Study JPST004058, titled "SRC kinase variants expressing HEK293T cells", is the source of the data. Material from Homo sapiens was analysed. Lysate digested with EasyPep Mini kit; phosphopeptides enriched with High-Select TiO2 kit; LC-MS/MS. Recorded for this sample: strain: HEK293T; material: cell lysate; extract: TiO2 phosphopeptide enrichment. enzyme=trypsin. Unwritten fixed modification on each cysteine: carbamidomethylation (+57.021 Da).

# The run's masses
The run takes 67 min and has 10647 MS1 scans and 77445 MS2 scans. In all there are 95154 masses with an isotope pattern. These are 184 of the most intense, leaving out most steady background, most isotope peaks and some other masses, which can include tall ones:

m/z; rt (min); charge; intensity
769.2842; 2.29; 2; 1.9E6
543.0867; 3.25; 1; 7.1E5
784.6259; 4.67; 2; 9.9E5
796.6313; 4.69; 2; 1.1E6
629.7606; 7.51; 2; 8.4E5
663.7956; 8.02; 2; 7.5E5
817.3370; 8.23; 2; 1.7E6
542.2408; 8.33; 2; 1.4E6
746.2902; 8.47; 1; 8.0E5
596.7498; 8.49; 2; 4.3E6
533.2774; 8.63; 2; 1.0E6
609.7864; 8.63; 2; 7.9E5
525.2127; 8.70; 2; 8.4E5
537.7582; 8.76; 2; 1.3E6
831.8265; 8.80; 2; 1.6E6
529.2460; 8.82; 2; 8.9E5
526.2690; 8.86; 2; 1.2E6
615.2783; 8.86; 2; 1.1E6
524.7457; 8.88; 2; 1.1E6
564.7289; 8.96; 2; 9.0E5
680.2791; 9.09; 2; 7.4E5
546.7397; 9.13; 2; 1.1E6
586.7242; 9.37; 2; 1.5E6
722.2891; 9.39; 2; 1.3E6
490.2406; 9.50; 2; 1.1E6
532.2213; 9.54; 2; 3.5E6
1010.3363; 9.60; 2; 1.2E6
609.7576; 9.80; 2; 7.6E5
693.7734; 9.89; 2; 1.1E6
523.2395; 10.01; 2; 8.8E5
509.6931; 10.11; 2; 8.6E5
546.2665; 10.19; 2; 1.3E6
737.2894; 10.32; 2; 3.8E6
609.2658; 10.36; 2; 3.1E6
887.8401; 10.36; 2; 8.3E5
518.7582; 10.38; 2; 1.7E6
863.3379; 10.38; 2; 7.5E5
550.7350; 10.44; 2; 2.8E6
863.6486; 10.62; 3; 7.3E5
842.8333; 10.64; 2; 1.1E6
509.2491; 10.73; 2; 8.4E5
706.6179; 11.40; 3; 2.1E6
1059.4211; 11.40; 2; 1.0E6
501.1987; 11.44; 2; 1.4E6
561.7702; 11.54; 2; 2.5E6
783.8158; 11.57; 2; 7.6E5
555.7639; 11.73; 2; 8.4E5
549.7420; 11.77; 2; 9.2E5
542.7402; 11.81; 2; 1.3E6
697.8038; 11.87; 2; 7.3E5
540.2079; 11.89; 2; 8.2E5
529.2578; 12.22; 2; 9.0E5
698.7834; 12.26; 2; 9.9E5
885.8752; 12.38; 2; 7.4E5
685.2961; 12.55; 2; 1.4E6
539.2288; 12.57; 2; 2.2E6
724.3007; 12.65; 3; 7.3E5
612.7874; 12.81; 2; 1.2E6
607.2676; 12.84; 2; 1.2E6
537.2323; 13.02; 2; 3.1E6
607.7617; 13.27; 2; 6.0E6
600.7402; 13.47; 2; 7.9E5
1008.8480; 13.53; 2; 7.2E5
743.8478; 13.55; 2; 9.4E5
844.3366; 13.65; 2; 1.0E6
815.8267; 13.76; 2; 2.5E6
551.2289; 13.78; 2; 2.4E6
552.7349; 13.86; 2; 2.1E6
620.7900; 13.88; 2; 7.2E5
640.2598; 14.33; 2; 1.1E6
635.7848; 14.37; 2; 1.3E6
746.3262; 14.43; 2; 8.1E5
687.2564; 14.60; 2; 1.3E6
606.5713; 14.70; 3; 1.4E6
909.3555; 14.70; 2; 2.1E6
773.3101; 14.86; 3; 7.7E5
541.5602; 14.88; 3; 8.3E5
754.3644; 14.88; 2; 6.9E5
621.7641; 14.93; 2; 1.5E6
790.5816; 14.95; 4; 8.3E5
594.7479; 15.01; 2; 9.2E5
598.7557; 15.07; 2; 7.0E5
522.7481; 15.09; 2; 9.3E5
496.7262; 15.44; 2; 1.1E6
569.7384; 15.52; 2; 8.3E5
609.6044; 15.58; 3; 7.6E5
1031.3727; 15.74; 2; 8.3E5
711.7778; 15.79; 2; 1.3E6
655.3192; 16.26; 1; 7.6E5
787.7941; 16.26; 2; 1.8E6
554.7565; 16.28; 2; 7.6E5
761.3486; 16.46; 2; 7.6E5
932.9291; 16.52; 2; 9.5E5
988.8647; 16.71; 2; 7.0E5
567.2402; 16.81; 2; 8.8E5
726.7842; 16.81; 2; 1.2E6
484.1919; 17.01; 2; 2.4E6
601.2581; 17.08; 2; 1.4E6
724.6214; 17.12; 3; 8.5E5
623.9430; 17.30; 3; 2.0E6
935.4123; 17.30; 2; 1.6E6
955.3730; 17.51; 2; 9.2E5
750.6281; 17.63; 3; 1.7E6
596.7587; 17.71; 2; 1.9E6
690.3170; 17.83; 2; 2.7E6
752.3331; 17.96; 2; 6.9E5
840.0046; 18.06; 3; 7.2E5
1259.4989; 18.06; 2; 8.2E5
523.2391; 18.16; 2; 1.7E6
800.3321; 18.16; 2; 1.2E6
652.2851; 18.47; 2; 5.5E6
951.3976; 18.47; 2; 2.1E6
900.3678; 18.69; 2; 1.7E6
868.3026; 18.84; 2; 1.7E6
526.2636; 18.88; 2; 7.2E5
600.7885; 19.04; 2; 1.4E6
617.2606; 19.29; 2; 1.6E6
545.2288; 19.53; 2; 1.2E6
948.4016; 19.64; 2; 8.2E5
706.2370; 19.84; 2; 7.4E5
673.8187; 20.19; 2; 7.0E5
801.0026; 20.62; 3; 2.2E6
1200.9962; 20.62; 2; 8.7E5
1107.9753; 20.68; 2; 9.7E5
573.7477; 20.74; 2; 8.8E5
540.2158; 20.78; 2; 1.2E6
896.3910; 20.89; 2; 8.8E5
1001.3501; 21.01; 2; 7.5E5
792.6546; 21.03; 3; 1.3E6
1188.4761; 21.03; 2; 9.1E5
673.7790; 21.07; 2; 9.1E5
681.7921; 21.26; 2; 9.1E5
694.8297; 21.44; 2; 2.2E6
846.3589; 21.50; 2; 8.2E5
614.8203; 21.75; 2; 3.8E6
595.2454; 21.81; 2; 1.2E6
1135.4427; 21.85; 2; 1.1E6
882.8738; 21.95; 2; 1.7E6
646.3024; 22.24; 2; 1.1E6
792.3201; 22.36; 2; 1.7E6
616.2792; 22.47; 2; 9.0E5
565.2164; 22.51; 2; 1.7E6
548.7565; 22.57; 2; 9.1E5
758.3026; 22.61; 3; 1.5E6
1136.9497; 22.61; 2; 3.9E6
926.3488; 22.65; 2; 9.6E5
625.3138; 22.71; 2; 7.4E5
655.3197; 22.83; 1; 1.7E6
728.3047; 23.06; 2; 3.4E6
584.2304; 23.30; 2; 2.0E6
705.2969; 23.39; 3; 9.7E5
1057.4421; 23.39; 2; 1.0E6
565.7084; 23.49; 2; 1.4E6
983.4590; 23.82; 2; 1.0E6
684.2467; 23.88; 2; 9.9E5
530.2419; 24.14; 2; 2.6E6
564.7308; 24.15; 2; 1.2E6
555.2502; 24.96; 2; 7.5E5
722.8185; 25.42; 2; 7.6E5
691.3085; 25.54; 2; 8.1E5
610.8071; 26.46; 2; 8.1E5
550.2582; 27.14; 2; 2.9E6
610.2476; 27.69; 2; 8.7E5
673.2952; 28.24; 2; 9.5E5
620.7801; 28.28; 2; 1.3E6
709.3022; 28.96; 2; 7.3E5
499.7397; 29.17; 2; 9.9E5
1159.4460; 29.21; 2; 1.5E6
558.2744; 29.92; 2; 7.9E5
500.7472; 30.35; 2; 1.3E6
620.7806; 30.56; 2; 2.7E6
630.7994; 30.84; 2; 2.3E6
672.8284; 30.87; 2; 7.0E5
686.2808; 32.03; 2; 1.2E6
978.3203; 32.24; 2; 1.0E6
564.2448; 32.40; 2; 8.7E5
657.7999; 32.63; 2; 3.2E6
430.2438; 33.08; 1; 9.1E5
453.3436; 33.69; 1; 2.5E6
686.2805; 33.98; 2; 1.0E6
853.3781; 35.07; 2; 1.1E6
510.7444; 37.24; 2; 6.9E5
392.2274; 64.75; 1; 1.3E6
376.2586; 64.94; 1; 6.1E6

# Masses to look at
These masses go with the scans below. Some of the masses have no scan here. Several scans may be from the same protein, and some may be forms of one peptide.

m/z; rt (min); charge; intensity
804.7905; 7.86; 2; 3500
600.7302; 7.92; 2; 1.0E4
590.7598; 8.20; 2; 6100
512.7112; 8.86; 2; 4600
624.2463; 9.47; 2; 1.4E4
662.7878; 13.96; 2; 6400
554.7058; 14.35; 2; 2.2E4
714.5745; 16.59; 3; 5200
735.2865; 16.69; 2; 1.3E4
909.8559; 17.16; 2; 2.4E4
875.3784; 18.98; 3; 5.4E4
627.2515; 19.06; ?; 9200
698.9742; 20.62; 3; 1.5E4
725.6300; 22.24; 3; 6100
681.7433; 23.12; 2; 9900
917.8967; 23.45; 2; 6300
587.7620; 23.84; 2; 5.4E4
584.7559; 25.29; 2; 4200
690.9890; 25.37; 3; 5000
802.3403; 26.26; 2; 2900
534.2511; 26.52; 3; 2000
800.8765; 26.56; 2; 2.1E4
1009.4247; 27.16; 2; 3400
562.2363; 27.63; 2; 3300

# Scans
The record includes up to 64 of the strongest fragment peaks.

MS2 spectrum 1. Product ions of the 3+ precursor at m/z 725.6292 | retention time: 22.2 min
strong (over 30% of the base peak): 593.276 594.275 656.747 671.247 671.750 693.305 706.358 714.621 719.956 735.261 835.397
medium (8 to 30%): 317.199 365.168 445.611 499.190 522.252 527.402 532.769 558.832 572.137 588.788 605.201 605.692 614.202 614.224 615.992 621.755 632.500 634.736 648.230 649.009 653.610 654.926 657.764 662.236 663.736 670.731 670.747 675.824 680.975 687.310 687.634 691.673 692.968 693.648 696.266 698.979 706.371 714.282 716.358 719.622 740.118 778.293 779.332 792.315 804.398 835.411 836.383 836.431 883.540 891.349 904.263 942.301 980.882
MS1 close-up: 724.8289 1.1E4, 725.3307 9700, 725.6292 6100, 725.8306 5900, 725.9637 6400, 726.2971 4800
Ions assigned: 593.28 [y6]; 706.36 [y7 +L]; 835.40 [y8 +E]; 588.79 [y11^2+ +NNI]; 942.30 [b7]; 614.20 [b10^2+ +GNN]; 670.75 [b11^2+ +I]; 735.26 [b12^2+ +E]; 605.20 [b10-18^2+]; 605.69 [b10-17^2+]; 621.76 [b11-98^2+]; 662.24 [b11-17^2+]; 692.97 [precursor-98^3+]; 719.62 [precursor-18^3+]; 719.96 [precursor-17^3+]; 693.31 [precursor-98^3+ isotope]
Possible peptides: {"TGVHHY(ph)S(ph)GNNIELGTACGK": "low", "T(ph)GVHHY(ph)SGNNIELGTACGK": "very low", "T(ph)GVHHYS(ph)GNNIELGTACGK": "very low"}
The doubt is over which residue is modified.
Source protein: Large ribosomal subunit protein eL30 (RPL30, P62888)

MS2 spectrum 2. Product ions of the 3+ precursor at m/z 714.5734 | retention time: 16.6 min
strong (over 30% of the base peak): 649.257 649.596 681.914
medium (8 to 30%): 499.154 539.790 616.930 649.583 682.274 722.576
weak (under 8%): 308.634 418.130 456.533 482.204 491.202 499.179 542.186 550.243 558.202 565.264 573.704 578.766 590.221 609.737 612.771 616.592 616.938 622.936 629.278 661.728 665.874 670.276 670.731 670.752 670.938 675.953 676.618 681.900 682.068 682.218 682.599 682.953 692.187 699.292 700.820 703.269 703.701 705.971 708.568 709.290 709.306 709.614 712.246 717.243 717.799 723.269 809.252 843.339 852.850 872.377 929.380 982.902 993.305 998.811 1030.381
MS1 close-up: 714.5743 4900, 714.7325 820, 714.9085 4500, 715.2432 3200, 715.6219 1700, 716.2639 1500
Ions assigned: no assignments
Possible peptides: no reliable match

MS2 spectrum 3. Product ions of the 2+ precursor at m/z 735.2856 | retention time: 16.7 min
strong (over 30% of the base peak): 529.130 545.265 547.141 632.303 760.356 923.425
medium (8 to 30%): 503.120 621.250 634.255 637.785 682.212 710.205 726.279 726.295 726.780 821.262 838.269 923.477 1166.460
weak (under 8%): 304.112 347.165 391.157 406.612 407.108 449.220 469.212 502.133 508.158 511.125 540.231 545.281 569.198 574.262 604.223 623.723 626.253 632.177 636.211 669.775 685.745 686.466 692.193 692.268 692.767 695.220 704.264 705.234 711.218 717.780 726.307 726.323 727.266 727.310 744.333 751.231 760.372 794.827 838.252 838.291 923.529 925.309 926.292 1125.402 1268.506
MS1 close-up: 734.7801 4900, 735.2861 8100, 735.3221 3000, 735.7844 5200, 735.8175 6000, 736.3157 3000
Ions assigned: 347.17 [y3 +GDR]; 545.27 [y5 +PT]; 632.30 [y6 +S]; 760.36 [y7 +Q]; 923.43 [y8 +Y]; 1166.46 [y9 +Y(ph)]; 634.26 [y10^2+ +T]; 304.11 [b3 +SDT]; 547.14 [b4 +Y(ph)]; 710.21 [b5 +Y]; 838.27 [b6 +Q]; 925.31 [b7 +S]; 529.13 [b4-18]; 692.19 [b5-18]; 682.21 [a5]; 726.28 [precursor-18^2+]; 726.78 [precursor-17^2+]; 636.21 [int(TY(ph)YQ)]
Possible peptides: {"SDTY(ph)YQSPTGDR": "high"}
Source protein: Methyl-CpG-binding domain protein 1 (MBD1, Q9UIS9)

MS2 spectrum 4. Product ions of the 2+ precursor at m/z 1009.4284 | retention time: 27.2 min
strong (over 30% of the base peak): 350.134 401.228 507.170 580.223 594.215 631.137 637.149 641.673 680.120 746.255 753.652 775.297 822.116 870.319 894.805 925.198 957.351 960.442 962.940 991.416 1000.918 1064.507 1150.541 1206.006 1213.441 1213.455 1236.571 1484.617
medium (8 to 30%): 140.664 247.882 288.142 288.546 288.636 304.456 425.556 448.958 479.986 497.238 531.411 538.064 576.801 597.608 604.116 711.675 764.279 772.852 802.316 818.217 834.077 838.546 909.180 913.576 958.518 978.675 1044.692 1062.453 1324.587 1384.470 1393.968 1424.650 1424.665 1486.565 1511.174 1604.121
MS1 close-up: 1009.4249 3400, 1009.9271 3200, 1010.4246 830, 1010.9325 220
Ions assigned: 1236.57 [y11]; 1424.65 [y13 +TS]; 507.17 [b4]; 594.22 [b5 +S]; 764.28 [b7-18]; 1213.46 [b12-98]; 960.44 [precursor-98^2+]; 1000.92 [precursor-17^2+]
Possible peptides: {"EDFDSTSSSSS(ph)TPPLQPR": "very low", "EDFDSTSSSS(ph)STPPLQPR": "very low", "EDFDSTSSSSST(ph)PPLQPR": "very low", "EDFDSTSSS(ph)SSTPPLQPR": "very low"}
The doubt is over which residue is modified.
Source protein: Cullin-4B (CUL4B, Q13620), if the peptide is right

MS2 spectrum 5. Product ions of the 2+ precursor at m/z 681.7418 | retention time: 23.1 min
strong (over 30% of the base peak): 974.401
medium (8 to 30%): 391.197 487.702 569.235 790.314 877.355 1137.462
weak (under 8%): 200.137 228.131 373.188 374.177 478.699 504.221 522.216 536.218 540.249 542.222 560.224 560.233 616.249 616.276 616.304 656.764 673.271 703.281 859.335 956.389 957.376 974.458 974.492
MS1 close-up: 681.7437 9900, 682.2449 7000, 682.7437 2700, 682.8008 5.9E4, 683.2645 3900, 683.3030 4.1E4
Ions assigned: no assignments
Possible peptides: {"TQY(ph)HMGY(ph)FR": "low", "T(ph)QY(ph)HMGYFR": "very low"}
The doubt is over which residue is modified.
Source protein: Histone PARylation factor 1 (HPF1, Q9NWY4), if the peptide is right

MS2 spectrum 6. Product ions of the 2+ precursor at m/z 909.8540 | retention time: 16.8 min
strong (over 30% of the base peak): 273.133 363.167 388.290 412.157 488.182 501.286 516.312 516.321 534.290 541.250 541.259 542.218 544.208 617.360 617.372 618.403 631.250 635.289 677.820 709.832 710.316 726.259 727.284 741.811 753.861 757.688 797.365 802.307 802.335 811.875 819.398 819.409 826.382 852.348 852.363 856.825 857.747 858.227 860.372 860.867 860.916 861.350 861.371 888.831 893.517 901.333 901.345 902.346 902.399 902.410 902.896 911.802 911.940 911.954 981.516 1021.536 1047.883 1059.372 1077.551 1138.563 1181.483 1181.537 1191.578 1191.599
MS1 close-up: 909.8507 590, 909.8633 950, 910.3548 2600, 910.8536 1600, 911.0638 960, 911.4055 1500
Ions assigned: 635.29 [y5]; 542.22 [y9^2+]; 541.25 [b5-98]; 902.35 [b8-98]; 860.87 [precursor-98^2+]; 901.35 [precursor-17^2+]; 861.37 [precursor-98^2+ isotope]
Possible peptides: {"RNSNS(ph)PPS(ph)PSSMNQR": "low", "RNSNS(ph)PPSPS(ph)SMNQR": "very low", "RNS(ph)NSPPS(ph)PSSMNQR": "very low"}
The doubt is over which residue is modified.
Source protein: Interferon regulatory factor 2-binding protein 2 (IRF2BP2, Q7Z5L9), if the peptide is right

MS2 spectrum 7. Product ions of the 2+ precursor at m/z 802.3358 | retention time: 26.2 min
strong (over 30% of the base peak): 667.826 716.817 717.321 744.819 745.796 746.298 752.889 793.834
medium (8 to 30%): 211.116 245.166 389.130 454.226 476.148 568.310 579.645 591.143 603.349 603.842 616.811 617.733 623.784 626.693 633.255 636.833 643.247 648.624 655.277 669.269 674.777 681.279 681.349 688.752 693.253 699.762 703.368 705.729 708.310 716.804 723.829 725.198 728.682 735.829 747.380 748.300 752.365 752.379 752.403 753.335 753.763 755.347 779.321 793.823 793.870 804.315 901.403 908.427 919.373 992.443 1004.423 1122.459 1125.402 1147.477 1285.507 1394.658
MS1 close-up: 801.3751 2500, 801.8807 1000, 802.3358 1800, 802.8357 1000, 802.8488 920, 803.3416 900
Ions assigned: 745.80 [y11^2+]; 454.23 [b4]; 688.75 [y10-17^2+]; 1125.40 [b9-18]; 753.34 [precursor-98^2+]; 793.82 [precursor-17^2+]; 746.30 [y11^2+ isotope]
Possible peptides: {"LPENY(ph)TDETWQK": "low", "LPENYTDET(ph)WQK": "very low", "LPENYT(ph)DETWQK": "very low"}
The doubt is over which residue is modified.
Source protein: Cullin-4B (CUL4B, Q13620), if the peptide is right

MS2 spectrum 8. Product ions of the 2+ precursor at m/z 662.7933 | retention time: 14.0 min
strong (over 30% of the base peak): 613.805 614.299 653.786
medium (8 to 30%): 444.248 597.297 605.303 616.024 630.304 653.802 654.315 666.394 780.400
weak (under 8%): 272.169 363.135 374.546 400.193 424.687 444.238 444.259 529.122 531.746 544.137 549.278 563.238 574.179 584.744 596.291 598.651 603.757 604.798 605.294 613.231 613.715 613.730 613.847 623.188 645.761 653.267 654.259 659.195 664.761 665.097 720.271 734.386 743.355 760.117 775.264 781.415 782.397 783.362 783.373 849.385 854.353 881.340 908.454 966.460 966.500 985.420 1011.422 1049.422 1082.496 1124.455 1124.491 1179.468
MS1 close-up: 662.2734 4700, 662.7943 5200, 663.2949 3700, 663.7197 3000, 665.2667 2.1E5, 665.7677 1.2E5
Ions assigned: 444.25 [y4]; 630.30 [y6 +GE]; 881.34 [b7]; 1049.42 [b9 +PA]; 549.28 [y10-98^2+]; 597.30 [b5-98]; 654.32 [b6-98]; 783.36 [b7-98]; 613.81 [precursor-98^2+]; 653.79 [precursor-18^2+]
Possible peptides: {"ERLES(ph)GEPAEK": "high"}
Source protein: AT-rich interactive domain-containing protein 3B (ARID3B, Q8IVW6)

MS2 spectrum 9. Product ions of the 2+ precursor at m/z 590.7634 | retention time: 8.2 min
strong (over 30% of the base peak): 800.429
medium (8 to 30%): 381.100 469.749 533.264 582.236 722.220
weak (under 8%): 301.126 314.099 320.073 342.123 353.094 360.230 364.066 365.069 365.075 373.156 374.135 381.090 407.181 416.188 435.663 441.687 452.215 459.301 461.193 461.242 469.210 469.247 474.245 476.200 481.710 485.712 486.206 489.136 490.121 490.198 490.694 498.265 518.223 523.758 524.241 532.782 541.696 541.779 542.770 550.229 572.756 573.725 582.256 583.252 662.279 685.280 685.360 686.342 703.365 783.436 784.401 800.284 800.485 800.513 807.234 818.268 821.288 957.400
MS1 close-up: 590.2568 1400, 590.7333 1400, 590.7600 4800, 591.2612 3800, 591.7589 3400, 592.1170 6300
Ions assigned: 360.23 [y3 +GKR]; 459.30 [y4 +V]; 703.37 [y6 +DE]; 800.43 [y7 +P]; 469.25 [y8^2+ +H]; 381.10 [b2 +Y(ph)H]; 722.22 [b5 +PDE]; 821.29 [b6 +V]; 685.36 [y6-18]; 686.34 [y6-17]; 353.09 [a2]; 541.78 [precursor-98^2+]; 582.26 [precursor-17^2+]
Possible peptides: {"Y(ph)HPDEVGKR": "high"}
Source protein: Serrate RNA effector molecule homolog (SRRT, Q9BXP5)

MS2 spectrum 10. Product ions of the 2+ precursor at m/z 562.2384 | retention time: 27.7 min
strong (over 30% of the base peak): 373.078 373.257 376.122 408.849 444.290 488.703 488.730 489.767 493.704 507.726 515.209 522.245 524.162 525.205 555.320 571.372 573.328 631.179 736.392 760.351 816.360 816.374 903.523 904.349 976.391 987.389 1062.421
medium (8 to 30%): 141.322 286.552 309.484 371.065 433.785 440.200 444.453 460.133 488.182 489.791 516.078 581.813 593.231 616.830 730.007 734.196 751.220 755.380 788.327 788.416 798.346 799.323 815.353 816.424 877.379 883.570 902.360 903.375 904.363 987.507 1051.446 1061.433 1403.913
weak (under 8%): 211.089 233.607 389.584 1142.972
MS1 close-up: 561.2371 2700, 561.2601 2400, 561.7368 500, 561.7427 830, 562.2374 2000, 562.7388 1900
Ions assigned: 373.26 [y3 +VVR]; 444.29 [y4 +A]; 573.33 [y5 +E]; 816.36 [y6 +Y(ph)]; 976.39 [y7 +C]; 488.70 [y7^2+]; 751.22 [b5]; 555.32 [y5-18]; 798.35 [y6-18]; 799.32 [y6-17]
Possible peptides: {"FCY(ph)EAVVR": "high"}
Source protein: Tyrosine-protein phosphatase non-receptor type 23 (PTPN23, Q9H3S7)

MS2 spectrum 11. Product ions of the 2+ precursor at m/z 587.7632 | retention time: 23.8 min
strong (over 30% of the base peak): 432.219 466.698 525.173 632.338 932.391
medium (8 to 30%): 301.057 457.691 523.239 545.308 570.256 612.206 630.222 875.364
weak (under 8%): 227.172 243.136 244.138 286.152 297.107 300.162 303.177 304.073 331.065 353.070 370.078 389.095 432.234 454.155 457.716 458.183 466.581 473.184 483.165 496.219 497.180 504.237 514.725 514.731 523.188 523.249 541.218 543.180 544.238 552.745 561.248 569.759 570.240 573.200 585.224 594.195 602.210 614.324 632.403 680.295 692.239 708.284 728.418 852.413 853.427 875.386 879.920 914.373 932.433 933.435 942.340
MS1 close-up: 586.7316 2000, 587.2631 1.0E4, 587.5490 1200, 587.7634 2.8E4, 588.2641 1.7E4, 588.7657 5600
Ions assigned: 303.18 [y2 +QR]; 432.22 [y3 +E]; 545.31 [y4 +L]; 632.34 [y5 +S]; 875.36 [y6 +Y(ph)]; 932.39 [y7 +G]; 466.70 [y7^2+]; 523.24 [y8^2+ +L]; 243.14 [b2 +EL]; 543.18 [b4 +GY(ph)]; 630.22 [b5 +S]; 286.15 [y2-17]; 614.32 [y5-18]; 914.37 [y7-18]; 457.69 [y7-18^2+]; 458.18 [y7-17^2+]; 514.73 [y8-17^2+]; 525.17 [b4-18]; 612.21 [b5-18]; 301.06 [int(GY(ph))]; 573.20 [int(Y(ph)SLE)]
Possible peptides: {"ELGY(ph)SLEQR": "high"}
Source protein: Histone PARylation factor 1 (HPF1, Q9NWY4) (or a close relative)

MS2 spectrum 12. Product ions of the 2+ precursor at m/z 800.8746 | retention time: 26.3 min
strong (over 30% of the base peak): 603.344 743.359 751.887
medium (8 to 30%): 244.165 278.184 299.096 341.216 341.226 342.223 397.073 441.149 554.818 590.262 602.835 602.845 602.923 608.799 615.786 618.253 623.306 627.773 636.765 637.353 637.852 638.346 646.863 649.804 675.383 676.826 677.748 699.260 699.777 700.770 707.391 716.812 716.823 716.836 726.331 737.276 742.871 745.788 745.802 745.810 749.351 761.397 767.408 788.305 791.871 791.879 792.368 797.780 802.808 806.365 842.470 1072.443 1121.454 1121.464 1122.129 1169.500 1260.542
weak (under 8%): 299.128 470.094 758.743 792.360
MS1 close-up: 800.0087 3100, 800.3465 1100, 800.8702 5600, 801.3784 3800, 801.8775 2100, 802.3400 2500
Ions assigned: 244.17 [y2 +PK]; 341.22 [y3 +P]; 842.47 [y7]; 602.84 [y11^2+]; 743.36 [y13^2+ +NS(ph)]; 397.07 [b3 +DNS(ph)]; 1260.54 [b11]; 637.35 [y12-98^2+]; 299.10 [b3-98]; 590.26 [b6-98]; 751.89 [precursor-98^2+]; 791.87 [precursor-18^2+]; 792.36 [precursor-17^2+]; 637.85 [y12-98^2+ isotope]; 792.37 [precursor-18^2+ isotope]
Possible peptides: {"DNS(ph)PPPAFKPEPPK": "high"}
Source protein: Tight junction protein 2 (TJP2, Q9UDY2)

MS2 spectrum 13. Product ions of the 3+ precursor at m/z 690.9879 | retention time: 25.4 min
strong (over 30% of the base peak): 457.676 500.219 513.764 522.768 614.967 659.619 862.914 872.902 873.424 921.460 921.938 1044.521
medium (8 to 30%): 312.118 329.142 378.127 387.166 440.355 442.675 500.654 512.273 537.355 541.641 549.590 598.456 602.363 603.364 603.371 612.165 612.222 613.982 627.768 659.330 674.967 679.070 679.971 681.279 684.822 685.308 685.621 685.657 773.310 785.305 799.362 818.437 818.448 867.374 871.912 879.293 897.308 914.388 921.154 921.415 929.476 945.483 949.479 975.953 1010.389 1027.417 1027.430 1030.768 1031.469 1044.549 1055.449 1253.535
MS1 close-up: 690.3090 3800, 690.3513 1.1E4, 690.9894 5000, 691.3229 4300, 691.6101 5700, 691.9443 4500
Ions assigned: 602.36 [y5]; 818.44 [y7 +TD]; 1044.52 [y9 +PE]; 522.77 [y9^2+]; 871.91 [y14^2+]; 921.46 [y15^2+ +V]; 329.14 [b3 +NDV]; 785.31 [b6 +GY(ph)R]; 457.68 [b7^2+ +E]; 1027.43 [b8 +L]; 1253.54 [b10 +PE]; 929.48 [y8-18]; 513.76 [y9-18^2+]; 862.91 [y14-18^2+]; 312.12 [b3-17]; 612.17 [b5-17]; 897.31 [b7-17]; 1010.39 [b8-17]; 685.31 [precursor-17^3+]
Possible peptides: {"NDVGY(ph)RELPETDADLKR": "fairly high"}
Source protein: Histone PARylation factor 1 (HPF1, Q9NWY4)

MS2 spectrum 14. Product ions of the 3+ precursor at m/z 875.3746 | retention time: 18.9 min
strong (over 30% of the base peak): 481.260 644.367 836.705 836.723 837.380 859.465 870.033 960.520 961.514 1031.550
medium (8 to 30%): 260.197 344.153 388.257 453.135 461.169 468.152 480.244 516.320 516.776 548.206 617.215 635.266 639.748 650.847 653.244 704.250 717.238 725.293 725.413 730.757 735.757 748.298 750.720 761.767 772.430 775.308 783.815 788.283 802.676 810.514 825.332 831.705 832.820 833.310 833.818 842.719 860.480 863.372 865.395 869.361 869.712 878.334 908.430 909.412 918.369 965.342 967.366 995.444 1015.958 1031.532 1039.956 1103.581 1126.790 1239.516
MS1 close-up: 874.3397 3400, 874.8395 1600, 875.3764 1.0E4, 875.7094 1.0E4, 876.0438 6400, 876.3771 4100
Ions assigned: 260.20 [y2 +LK]; 388.26 [y3 +Q]; 516.32 [y4 +Q]; 644.37 [y5 +Q]; 772.43 [y6 +Q]; 859.47 [y7 +S]; 960.52 [y8 +T]; 1031.55 [y9 +A]; 650.85 [y12^2+ +PTA]; 995.44 [y19^2+]; 461.17 [b4]; 548.21 [b5 +S]; 617.22 [b6-18]; 704.25 [b7-18]; 878.33 [b9-18]; 965.34 [b10-18]; 842.72 [precursor-98^3+]; 869.36 [precursor-18^3+]; 869.71 [precursor-17^3+]
Possible peptides: {"MAEESSSSSSSSS(ph)PTAATSQQQQLK": "low", "MAEESSSSSSSS(ph)SPTAATSQQQQLK": "very low", "MAEESSSSSSS(ph)SSPTAATSQQQQLK": "very low", "MAEESSSSS(ph)SSSSPTAATSQQQQLK": "very low"}
The doubt is over which residue is modified.
Source protein: Cullin-4B (CUL4B, Q13620), if the peptide is right

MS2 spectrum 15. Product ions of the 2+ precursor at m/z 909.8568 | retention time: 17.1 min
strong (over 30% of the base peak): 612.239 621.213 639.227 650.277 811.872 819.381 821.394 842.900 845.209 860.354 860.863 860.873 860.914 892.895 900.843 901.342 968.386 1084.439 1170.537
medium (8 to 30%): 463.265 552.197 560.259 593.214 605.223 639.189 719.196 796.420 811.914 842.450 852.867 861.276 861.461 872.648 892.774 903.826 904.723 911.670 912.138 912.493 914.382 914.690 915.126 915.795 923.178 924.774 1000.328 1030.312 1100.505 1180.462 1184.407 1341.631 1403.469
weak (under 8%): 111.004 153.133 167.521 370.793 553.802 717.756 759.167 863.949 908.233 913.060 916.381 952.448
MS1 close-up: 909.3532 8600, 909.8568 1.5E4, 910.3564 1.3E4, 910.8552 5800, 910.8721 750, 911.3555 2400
Ions assigned: 819.38 [y7]; 1100.51 [y10 +PPS]; 552.20 [b4]; 719.20 [b5 +S(ph)]; 1000.33 [b8 +PPS]; 1184.41 [b10 +PS]; 621.21 [b5-98]; 860.86 [precursor-98^2+]; 900.84 [precursor-18^2+]; 901.34 [precursor-17^2+]
Possible peptides: {"RNS(ph)NS(ph)PPSPSSMNQR": "medium", "RNS(ph)NSPPS(ph)PSSMNQR": "very low"}
The doubt is over which residue is modified.
Source protein: Interferon regulatory factor 2-binding protein 2 (IRF2BP2, Q7Z5L9)

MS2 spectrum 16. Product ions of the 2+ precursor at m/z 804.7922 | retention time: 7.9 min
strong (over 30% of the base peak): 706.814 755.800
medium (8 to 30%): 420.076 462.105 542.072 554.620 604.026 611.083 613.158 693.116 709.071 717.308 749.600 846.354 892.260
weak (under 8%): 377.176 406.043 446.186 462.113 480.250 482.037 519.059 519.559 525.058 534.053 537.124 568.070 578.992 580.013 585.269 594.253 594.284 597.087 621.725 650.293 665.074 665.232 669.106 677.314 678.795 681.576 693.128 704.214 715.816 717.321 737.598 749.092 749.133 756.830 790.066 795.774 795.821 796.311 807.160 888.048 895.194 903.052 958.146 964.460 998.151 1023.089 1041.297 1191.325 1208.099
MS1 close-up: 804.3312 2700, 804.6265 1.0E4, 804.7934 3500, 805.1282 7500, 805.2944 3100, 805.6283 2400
Ions assigned: 377.18 [y3 +SDR]; 717.32 [y7]; 846.35 [y8 +E]; 892.26 [b8]; 665.23 [b7-98]; 755.80 [precursor-98^2+]; 795.77 [precursor-18^2+]
Possible peptides: {"RGS(ph)ASGS(ph)EPAGDSDR": "very low", "RGSAS(ph)GS(ph)EPAGDSDR": "very low"}
The doubt is over which residue is modified.
Source protein: Biotin--protein ligase (HLCS, P50747), if the peptide is right

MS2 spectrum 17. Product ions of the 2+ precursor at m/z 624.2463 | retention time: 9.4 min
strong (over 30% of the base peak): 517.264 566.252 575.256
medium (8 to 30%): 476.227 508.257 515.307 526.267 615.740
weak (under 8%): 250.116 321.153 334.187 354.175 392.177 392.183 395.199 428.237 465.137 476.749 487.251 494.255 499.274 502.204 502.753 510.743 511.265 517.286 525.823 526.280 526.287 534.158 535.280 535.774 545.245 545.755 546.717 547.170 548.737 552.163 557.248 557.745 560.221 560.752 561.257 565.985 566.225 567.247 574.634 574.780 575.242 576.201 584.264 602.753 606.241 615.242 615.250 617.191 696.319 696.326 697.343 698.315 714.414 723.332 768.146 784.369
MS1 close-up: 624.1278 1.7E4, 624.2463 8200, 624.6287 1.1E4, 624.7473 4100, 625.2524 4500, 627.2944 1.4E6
Ions assigned: 515.31 [y4]; 696.32 [y5 +T(ph)]; 392.18 [y6^2+ +S]; 476.23 [y8^2+ +PA]; 465.14 [b4]; 552.16 [b5 +S]; 510.74 [y9-98^2+]; 534.16 [b5-18]; 575.26 [precursor-98^2+]; 615.24 [precursor-18^2+]; 615.74 [precursor-17^2+]
Possible peptides: {"(ac)-SS(ph)PAST(ph)PSRR": "medium", "(ac)-SS(ph)PAS(ph)TPSRR": "very low", "(ac)-S(ph)SPAST(ph)PSRR": "very low", "(ac)-SS(ph)PASTPS(ph)RR": "very low"}
The doubt is over which residue is modified.
Source protein: DNA replication licensing factor MCM4 (MCM4, P33991)

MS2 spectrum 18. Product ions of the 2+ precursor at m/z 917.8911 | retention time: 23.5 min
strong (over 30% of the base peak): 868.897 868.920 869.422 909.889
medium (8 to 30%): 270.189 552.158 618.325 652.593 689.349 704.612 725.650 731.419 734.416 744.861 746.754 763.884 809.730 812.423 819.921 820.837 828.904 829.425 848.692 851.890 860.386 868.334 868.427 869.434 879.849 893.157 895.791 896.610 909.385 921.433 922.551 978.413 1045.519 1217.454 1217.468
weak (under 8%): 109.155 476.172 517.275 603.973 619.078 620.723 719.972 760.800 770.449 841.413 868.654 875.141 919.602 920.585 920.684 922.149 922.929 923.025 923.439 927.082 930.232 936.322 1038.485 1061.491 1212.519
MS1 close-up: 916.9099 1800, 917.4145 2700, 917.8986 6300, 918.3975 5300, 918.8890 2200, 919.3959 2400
Ions assigned: 618.33 [y5]; 1045.52 [y9]; 1212.52 [y10 +S(ph)]; 270.19 [b2 +LR]; 1217.45 [b10]; 868.90 [precursor-98^2+]; 909.39 [precursor-17^2+]
Possible peptides: {"LRS(ph)ADS(ph)ENALSVQER": "fairly high"}
Source protein: Mitogen-activated protein kinase kinase kinase 3 (MAP3K3, Q99759)

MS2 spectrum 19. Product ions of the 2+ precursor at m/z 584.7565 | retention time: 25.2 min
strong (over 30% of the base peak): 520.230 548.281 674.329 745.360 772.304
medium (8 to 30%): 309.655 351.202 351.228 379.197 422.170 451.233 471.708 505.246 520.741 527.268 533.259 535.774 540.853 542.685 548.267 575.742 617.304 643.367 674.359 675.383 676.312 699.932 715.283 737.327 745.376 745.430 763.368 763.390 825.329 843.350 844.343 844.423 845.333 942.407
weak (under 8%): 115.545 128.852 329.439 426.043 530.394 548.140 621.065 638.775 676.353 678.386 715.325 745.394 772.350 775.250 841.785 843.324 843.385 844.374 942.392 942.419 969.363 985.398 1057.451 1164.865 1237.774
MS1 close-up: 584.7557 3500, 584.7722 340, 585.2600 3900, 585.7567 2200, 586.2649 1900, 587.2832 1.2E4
Ions assigned: 451.23 [y3 +FER]; 548.28 [y4 +P]; 715.28 [y5 +S(ph)]; 772.30 [y6 +G]; 843.35 [y7 +A]; 422.17 [y7^2+]; 942.41 [y8 +V]; 471.71 [y8^2+]; 520.23 [y9^2+ +P]; 617.30 [y5-98]; 674.33 [y6-98]; 745.36 [y7-98]; 825.33 [y7-18]; 844.42 [y8-98]; 379.20 [b4-18]; 535.77 [precursor-98^2+]; 575.74 [precursor-18^2+]
Possible peptides: {"EPVAGS(ph)PFER": "high"}
Source protein: Hypermethylated in cancer 2 protein (HIC2, Q96JB3)

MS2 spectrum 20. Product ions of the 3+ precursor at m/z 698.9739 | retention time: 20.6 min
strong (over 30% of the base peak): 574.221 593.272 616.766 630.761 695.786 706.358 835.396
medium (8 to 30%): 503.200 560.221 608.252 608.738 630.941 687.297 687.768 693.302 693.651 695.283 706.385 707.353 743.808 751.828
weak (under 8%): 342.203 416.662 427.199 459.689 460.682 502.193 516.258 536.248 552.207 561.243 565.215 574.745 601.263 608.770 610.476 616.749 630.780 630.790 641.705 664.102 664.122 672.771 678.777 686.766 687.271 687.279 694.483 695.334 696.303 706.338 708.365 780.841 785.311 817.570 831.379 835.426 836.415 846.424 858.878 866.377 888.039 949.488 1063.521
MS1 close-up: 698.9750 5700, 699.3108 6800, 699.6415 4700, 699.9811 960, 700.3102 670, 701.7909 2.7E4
Ions assigned: 536.25 [y5]; 593.27 [y6 +G]; 706.36 [y7 +L]; 835.40 [y8 +E]; 574.22 [b10^2+]; 630.76 [b11^2+ +I]; 695.28 [b12^2+ +E]; 751.83 [b13^2+ +L]; 866.38 [b16^2+ +GTA]; 565.22 [b10-18^2+]; 686.77 [b12-17^2+]; 693.30 [precursor-17^3+]; 687.27 [b12-17^2+ isotope]; 695.79 [b12^2+ isotope]
Possible peptides: {"TGVHHY(ph)SGNNIELGTACGK": "fairly high"}
Source protein: Large ribosomal subunit protein eL30 (RPL30, P62888)

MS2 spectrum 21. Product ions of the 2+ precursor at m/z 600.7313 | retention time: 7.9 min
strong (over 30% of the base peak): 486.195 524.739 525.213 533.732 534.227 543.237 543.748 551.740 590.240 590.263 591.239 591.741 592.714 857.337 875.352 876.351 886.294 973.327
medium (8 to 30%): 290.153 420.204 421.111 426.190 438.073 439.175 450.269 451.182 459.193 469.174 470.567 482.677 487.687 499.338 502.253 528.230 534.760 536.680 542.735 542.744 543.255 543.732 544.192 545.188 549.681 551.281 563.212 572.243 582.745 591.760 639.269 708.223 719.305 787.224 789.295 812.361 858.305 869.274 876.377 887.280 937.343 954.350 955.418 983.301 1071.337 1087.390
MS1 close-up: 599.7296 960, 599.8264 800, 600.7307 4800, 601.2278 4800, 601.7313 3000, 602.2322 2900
Ions assigned: 290.15 [y2 +DR]; 590.26 [y5 +NGE]; 719.31 [y6 +E]; 886.29 [y7 +S(ph)]; 973.33 [y8 +S]; 1087.39 [y9 +N]; 544.19 [y9^2+]; 459.19 [y4-17]; 572.24 [y5-18]; 869.27 [y7-17]; 875.35 [y8-98]; 708.22 [b6-17]; 551.74 [precursor-98^2+]; 591.74 [precursor-18^2+]
Possible peptides: {"LNSS(ph)ENGEDR": "medium", "LNS(ph)SENGEDR": "very low"}
The doubt is over which residue is modified.
Source protein: Arginine/serine-rich coiled-coil protein 2 (RSRC2, Q7L4I2)

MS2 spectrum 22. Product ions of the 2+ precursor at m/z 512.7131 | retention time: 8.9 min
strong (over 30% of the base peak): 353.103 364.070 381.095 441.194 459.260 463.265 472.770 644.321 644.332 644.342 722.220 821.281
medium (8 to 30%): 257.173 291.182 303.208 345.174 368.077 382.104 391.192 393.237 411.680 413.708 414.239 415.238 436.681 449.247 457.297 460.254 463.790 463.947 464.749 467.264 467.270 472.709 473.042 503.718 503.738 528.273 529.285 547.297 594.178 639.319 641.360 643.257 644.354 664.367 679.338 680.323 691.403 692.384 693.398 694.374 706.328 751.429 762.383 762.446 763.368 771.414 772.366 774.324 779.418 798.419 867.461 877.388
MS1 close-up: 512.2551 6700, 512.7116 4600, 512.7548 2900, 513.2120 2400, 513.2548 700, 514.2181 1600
Compared with scan 9, this peptide measures about 156.10 Da lighter. Recurring here: that scan's b2, b5 and b6. Shifted by that mass, divided by the ion's charge: scan 9's y4 to 303.21 (y3 here), y7 to 644.32 (y6 here), y8^2+ to 391.19 (y7^2+ here).
Ions assigned: 303.21 [y3 +VGK]; 644.32 [y6 +PDE]; 391.19 [y7^2+ +H]; 381.10 [b2 +Y(ph)H]; 722.22 [b5 +PDE]; 821.28 [b6 +V]; 414.24 [y4-18]; 763.37 [y7-18]; 353.10 [a2]; 441.19 [int(PDEV)]
Possible peptides: {"Y(ph)HPDEVGK": "high"}
Source protein: Serrate RNA effector molecule homolog (SRRT, Q9BXP5)

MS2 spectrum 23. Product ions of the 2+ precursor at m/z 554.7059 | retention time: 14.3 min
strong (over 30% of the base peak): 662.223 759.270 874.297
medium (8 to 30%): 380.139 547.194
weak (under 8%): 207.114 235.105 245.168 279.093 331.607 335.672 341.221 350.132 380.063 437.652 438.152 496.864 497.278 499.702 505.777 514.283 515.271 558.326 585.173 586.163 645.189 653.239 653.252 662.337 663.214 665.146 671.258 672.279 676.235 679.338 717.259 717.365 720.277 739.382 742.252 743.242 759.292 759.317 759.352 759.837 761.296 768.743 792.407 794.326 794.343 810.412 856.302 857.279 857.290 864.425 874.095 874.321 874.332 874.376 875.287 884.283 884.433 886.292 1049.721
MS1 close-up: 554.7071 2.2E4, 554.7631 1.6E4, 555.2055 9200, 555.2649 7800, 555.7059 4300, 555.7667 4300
Ions assigned: 547.19 [y3 +Y(ph)ER]; 662.22 [y4 +D]; 331.61 [y4^2+]; 759.27 [y5 +P]; 380.14 [y5^2+]; 874.30 [y6 +D]; 437.65 [y6^2+]; 235.11 [b2 +AY]; 350.13 [b3 +D]; 645.19 [y4-17]; 742.25 [y5-17]; 856.30 [y6-18]; 857.28 [y6-17]; 207.11 [a2]
Possible peptides: {"AYDPDY(ph)ER": "high"}
Source protein: Tight junction protein 2 (TJP2, Q9UDY2)

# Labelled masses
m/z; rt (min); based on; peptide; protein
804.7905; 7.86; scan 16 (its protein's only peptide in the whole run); RGS(ph)ASGS(ph)EPAGDSDR (only a guess); HLCS, if the peptide is right (rests on one peptide)
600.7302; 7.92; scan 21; LNSS(ph)ENGEDR (site uncertain); RSRC2
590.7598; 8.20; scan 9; Y(ph)HPDEVGKR; SRRT
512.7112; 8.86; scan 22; Y(ph)HPDEVGK; SRRT
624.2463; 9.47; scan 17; (ac)-SS(ph)PAST(ph)PSRR (site uncertain); MCM4
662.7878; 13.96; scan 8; ERLES(ph)GEPAEK; ARID3B
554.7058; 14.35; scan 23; AYDPDY(ph)ER; TJP2
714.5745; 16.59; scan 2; not assigned; -
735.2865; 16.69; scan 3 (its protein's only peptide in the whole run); SDTY(ph)YQSPTGDR; MBD1 (rests on one peptide)
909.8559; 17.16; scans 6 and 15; RNS(ph)NS(ph)PPSPSSMNQR (site uncertain); IRF2BP2
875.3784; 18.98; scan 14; MAEESSSSSSSSS(ph)PTAATSQQQQLK (only a guess); CUL4B, if the peptide is right
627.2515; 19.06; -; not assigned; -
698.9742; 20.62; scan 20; TGVHHY(ph)SGNNIELGTACGK; RPL30
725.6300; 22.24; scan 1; TGVHHY(ph)S(ph)GNNIELGTACGK (site uncertain); RPL30
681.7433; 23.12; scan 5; TQY(ph)HMGY(ph)FR (only a guess); HPF1, if the peptide is right
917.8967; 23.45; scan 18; LRS(ph)ADS(ph)ENALSVQER; MAP3K3
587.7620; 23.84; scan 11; ELGY(ph)SLEQR; HPF1 (or a close relative)
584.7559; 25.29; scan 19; EPVAGS(ph)PFER; HIC2
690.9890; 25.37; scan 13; NDVGY(ph)RELPETDADLKR; HPF1
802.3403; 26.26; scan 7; LPENY(ph)TDETWQK (only a guess); CUL4B, if the peptide is right
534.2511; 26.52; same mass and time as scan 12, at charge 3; DNS(ph)PPPAFKPEPPK; TJP2
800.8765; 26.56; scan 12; DNS(ph)PPPAFKPEPPK; TJP2
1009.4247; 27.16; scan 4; EDFDSTSSSSS(ph)TPPLQPR (only a guess); CUL4B, if the peptide is right
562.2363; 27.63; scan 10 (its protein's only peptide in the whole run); FCY(ph)EAVVR; PTPN23 (rests on one peptide)

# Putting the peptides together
- Scans 9 and 22: 2 peptides of Serrate RNA effector molecule homolog (SRRT, Q9BXP5). These scans cover residues 201-209 of its 876 residues.
- Scans 11 and 13: 2 peptides of Histone PARylation factor 1 (HPF1, Q9NWY4). These scans cover residues 198-206 and 234-250 of its 346 residues. 1 of the peptides could also come from a close relative. Scan 5 may belong here too.
- Scans 12 and 23: 2 peptides of Tight junction protein 2 (TJP2, Q9UDY2). These scans cover residues 256-263 and 984-997 of its 1190 residues.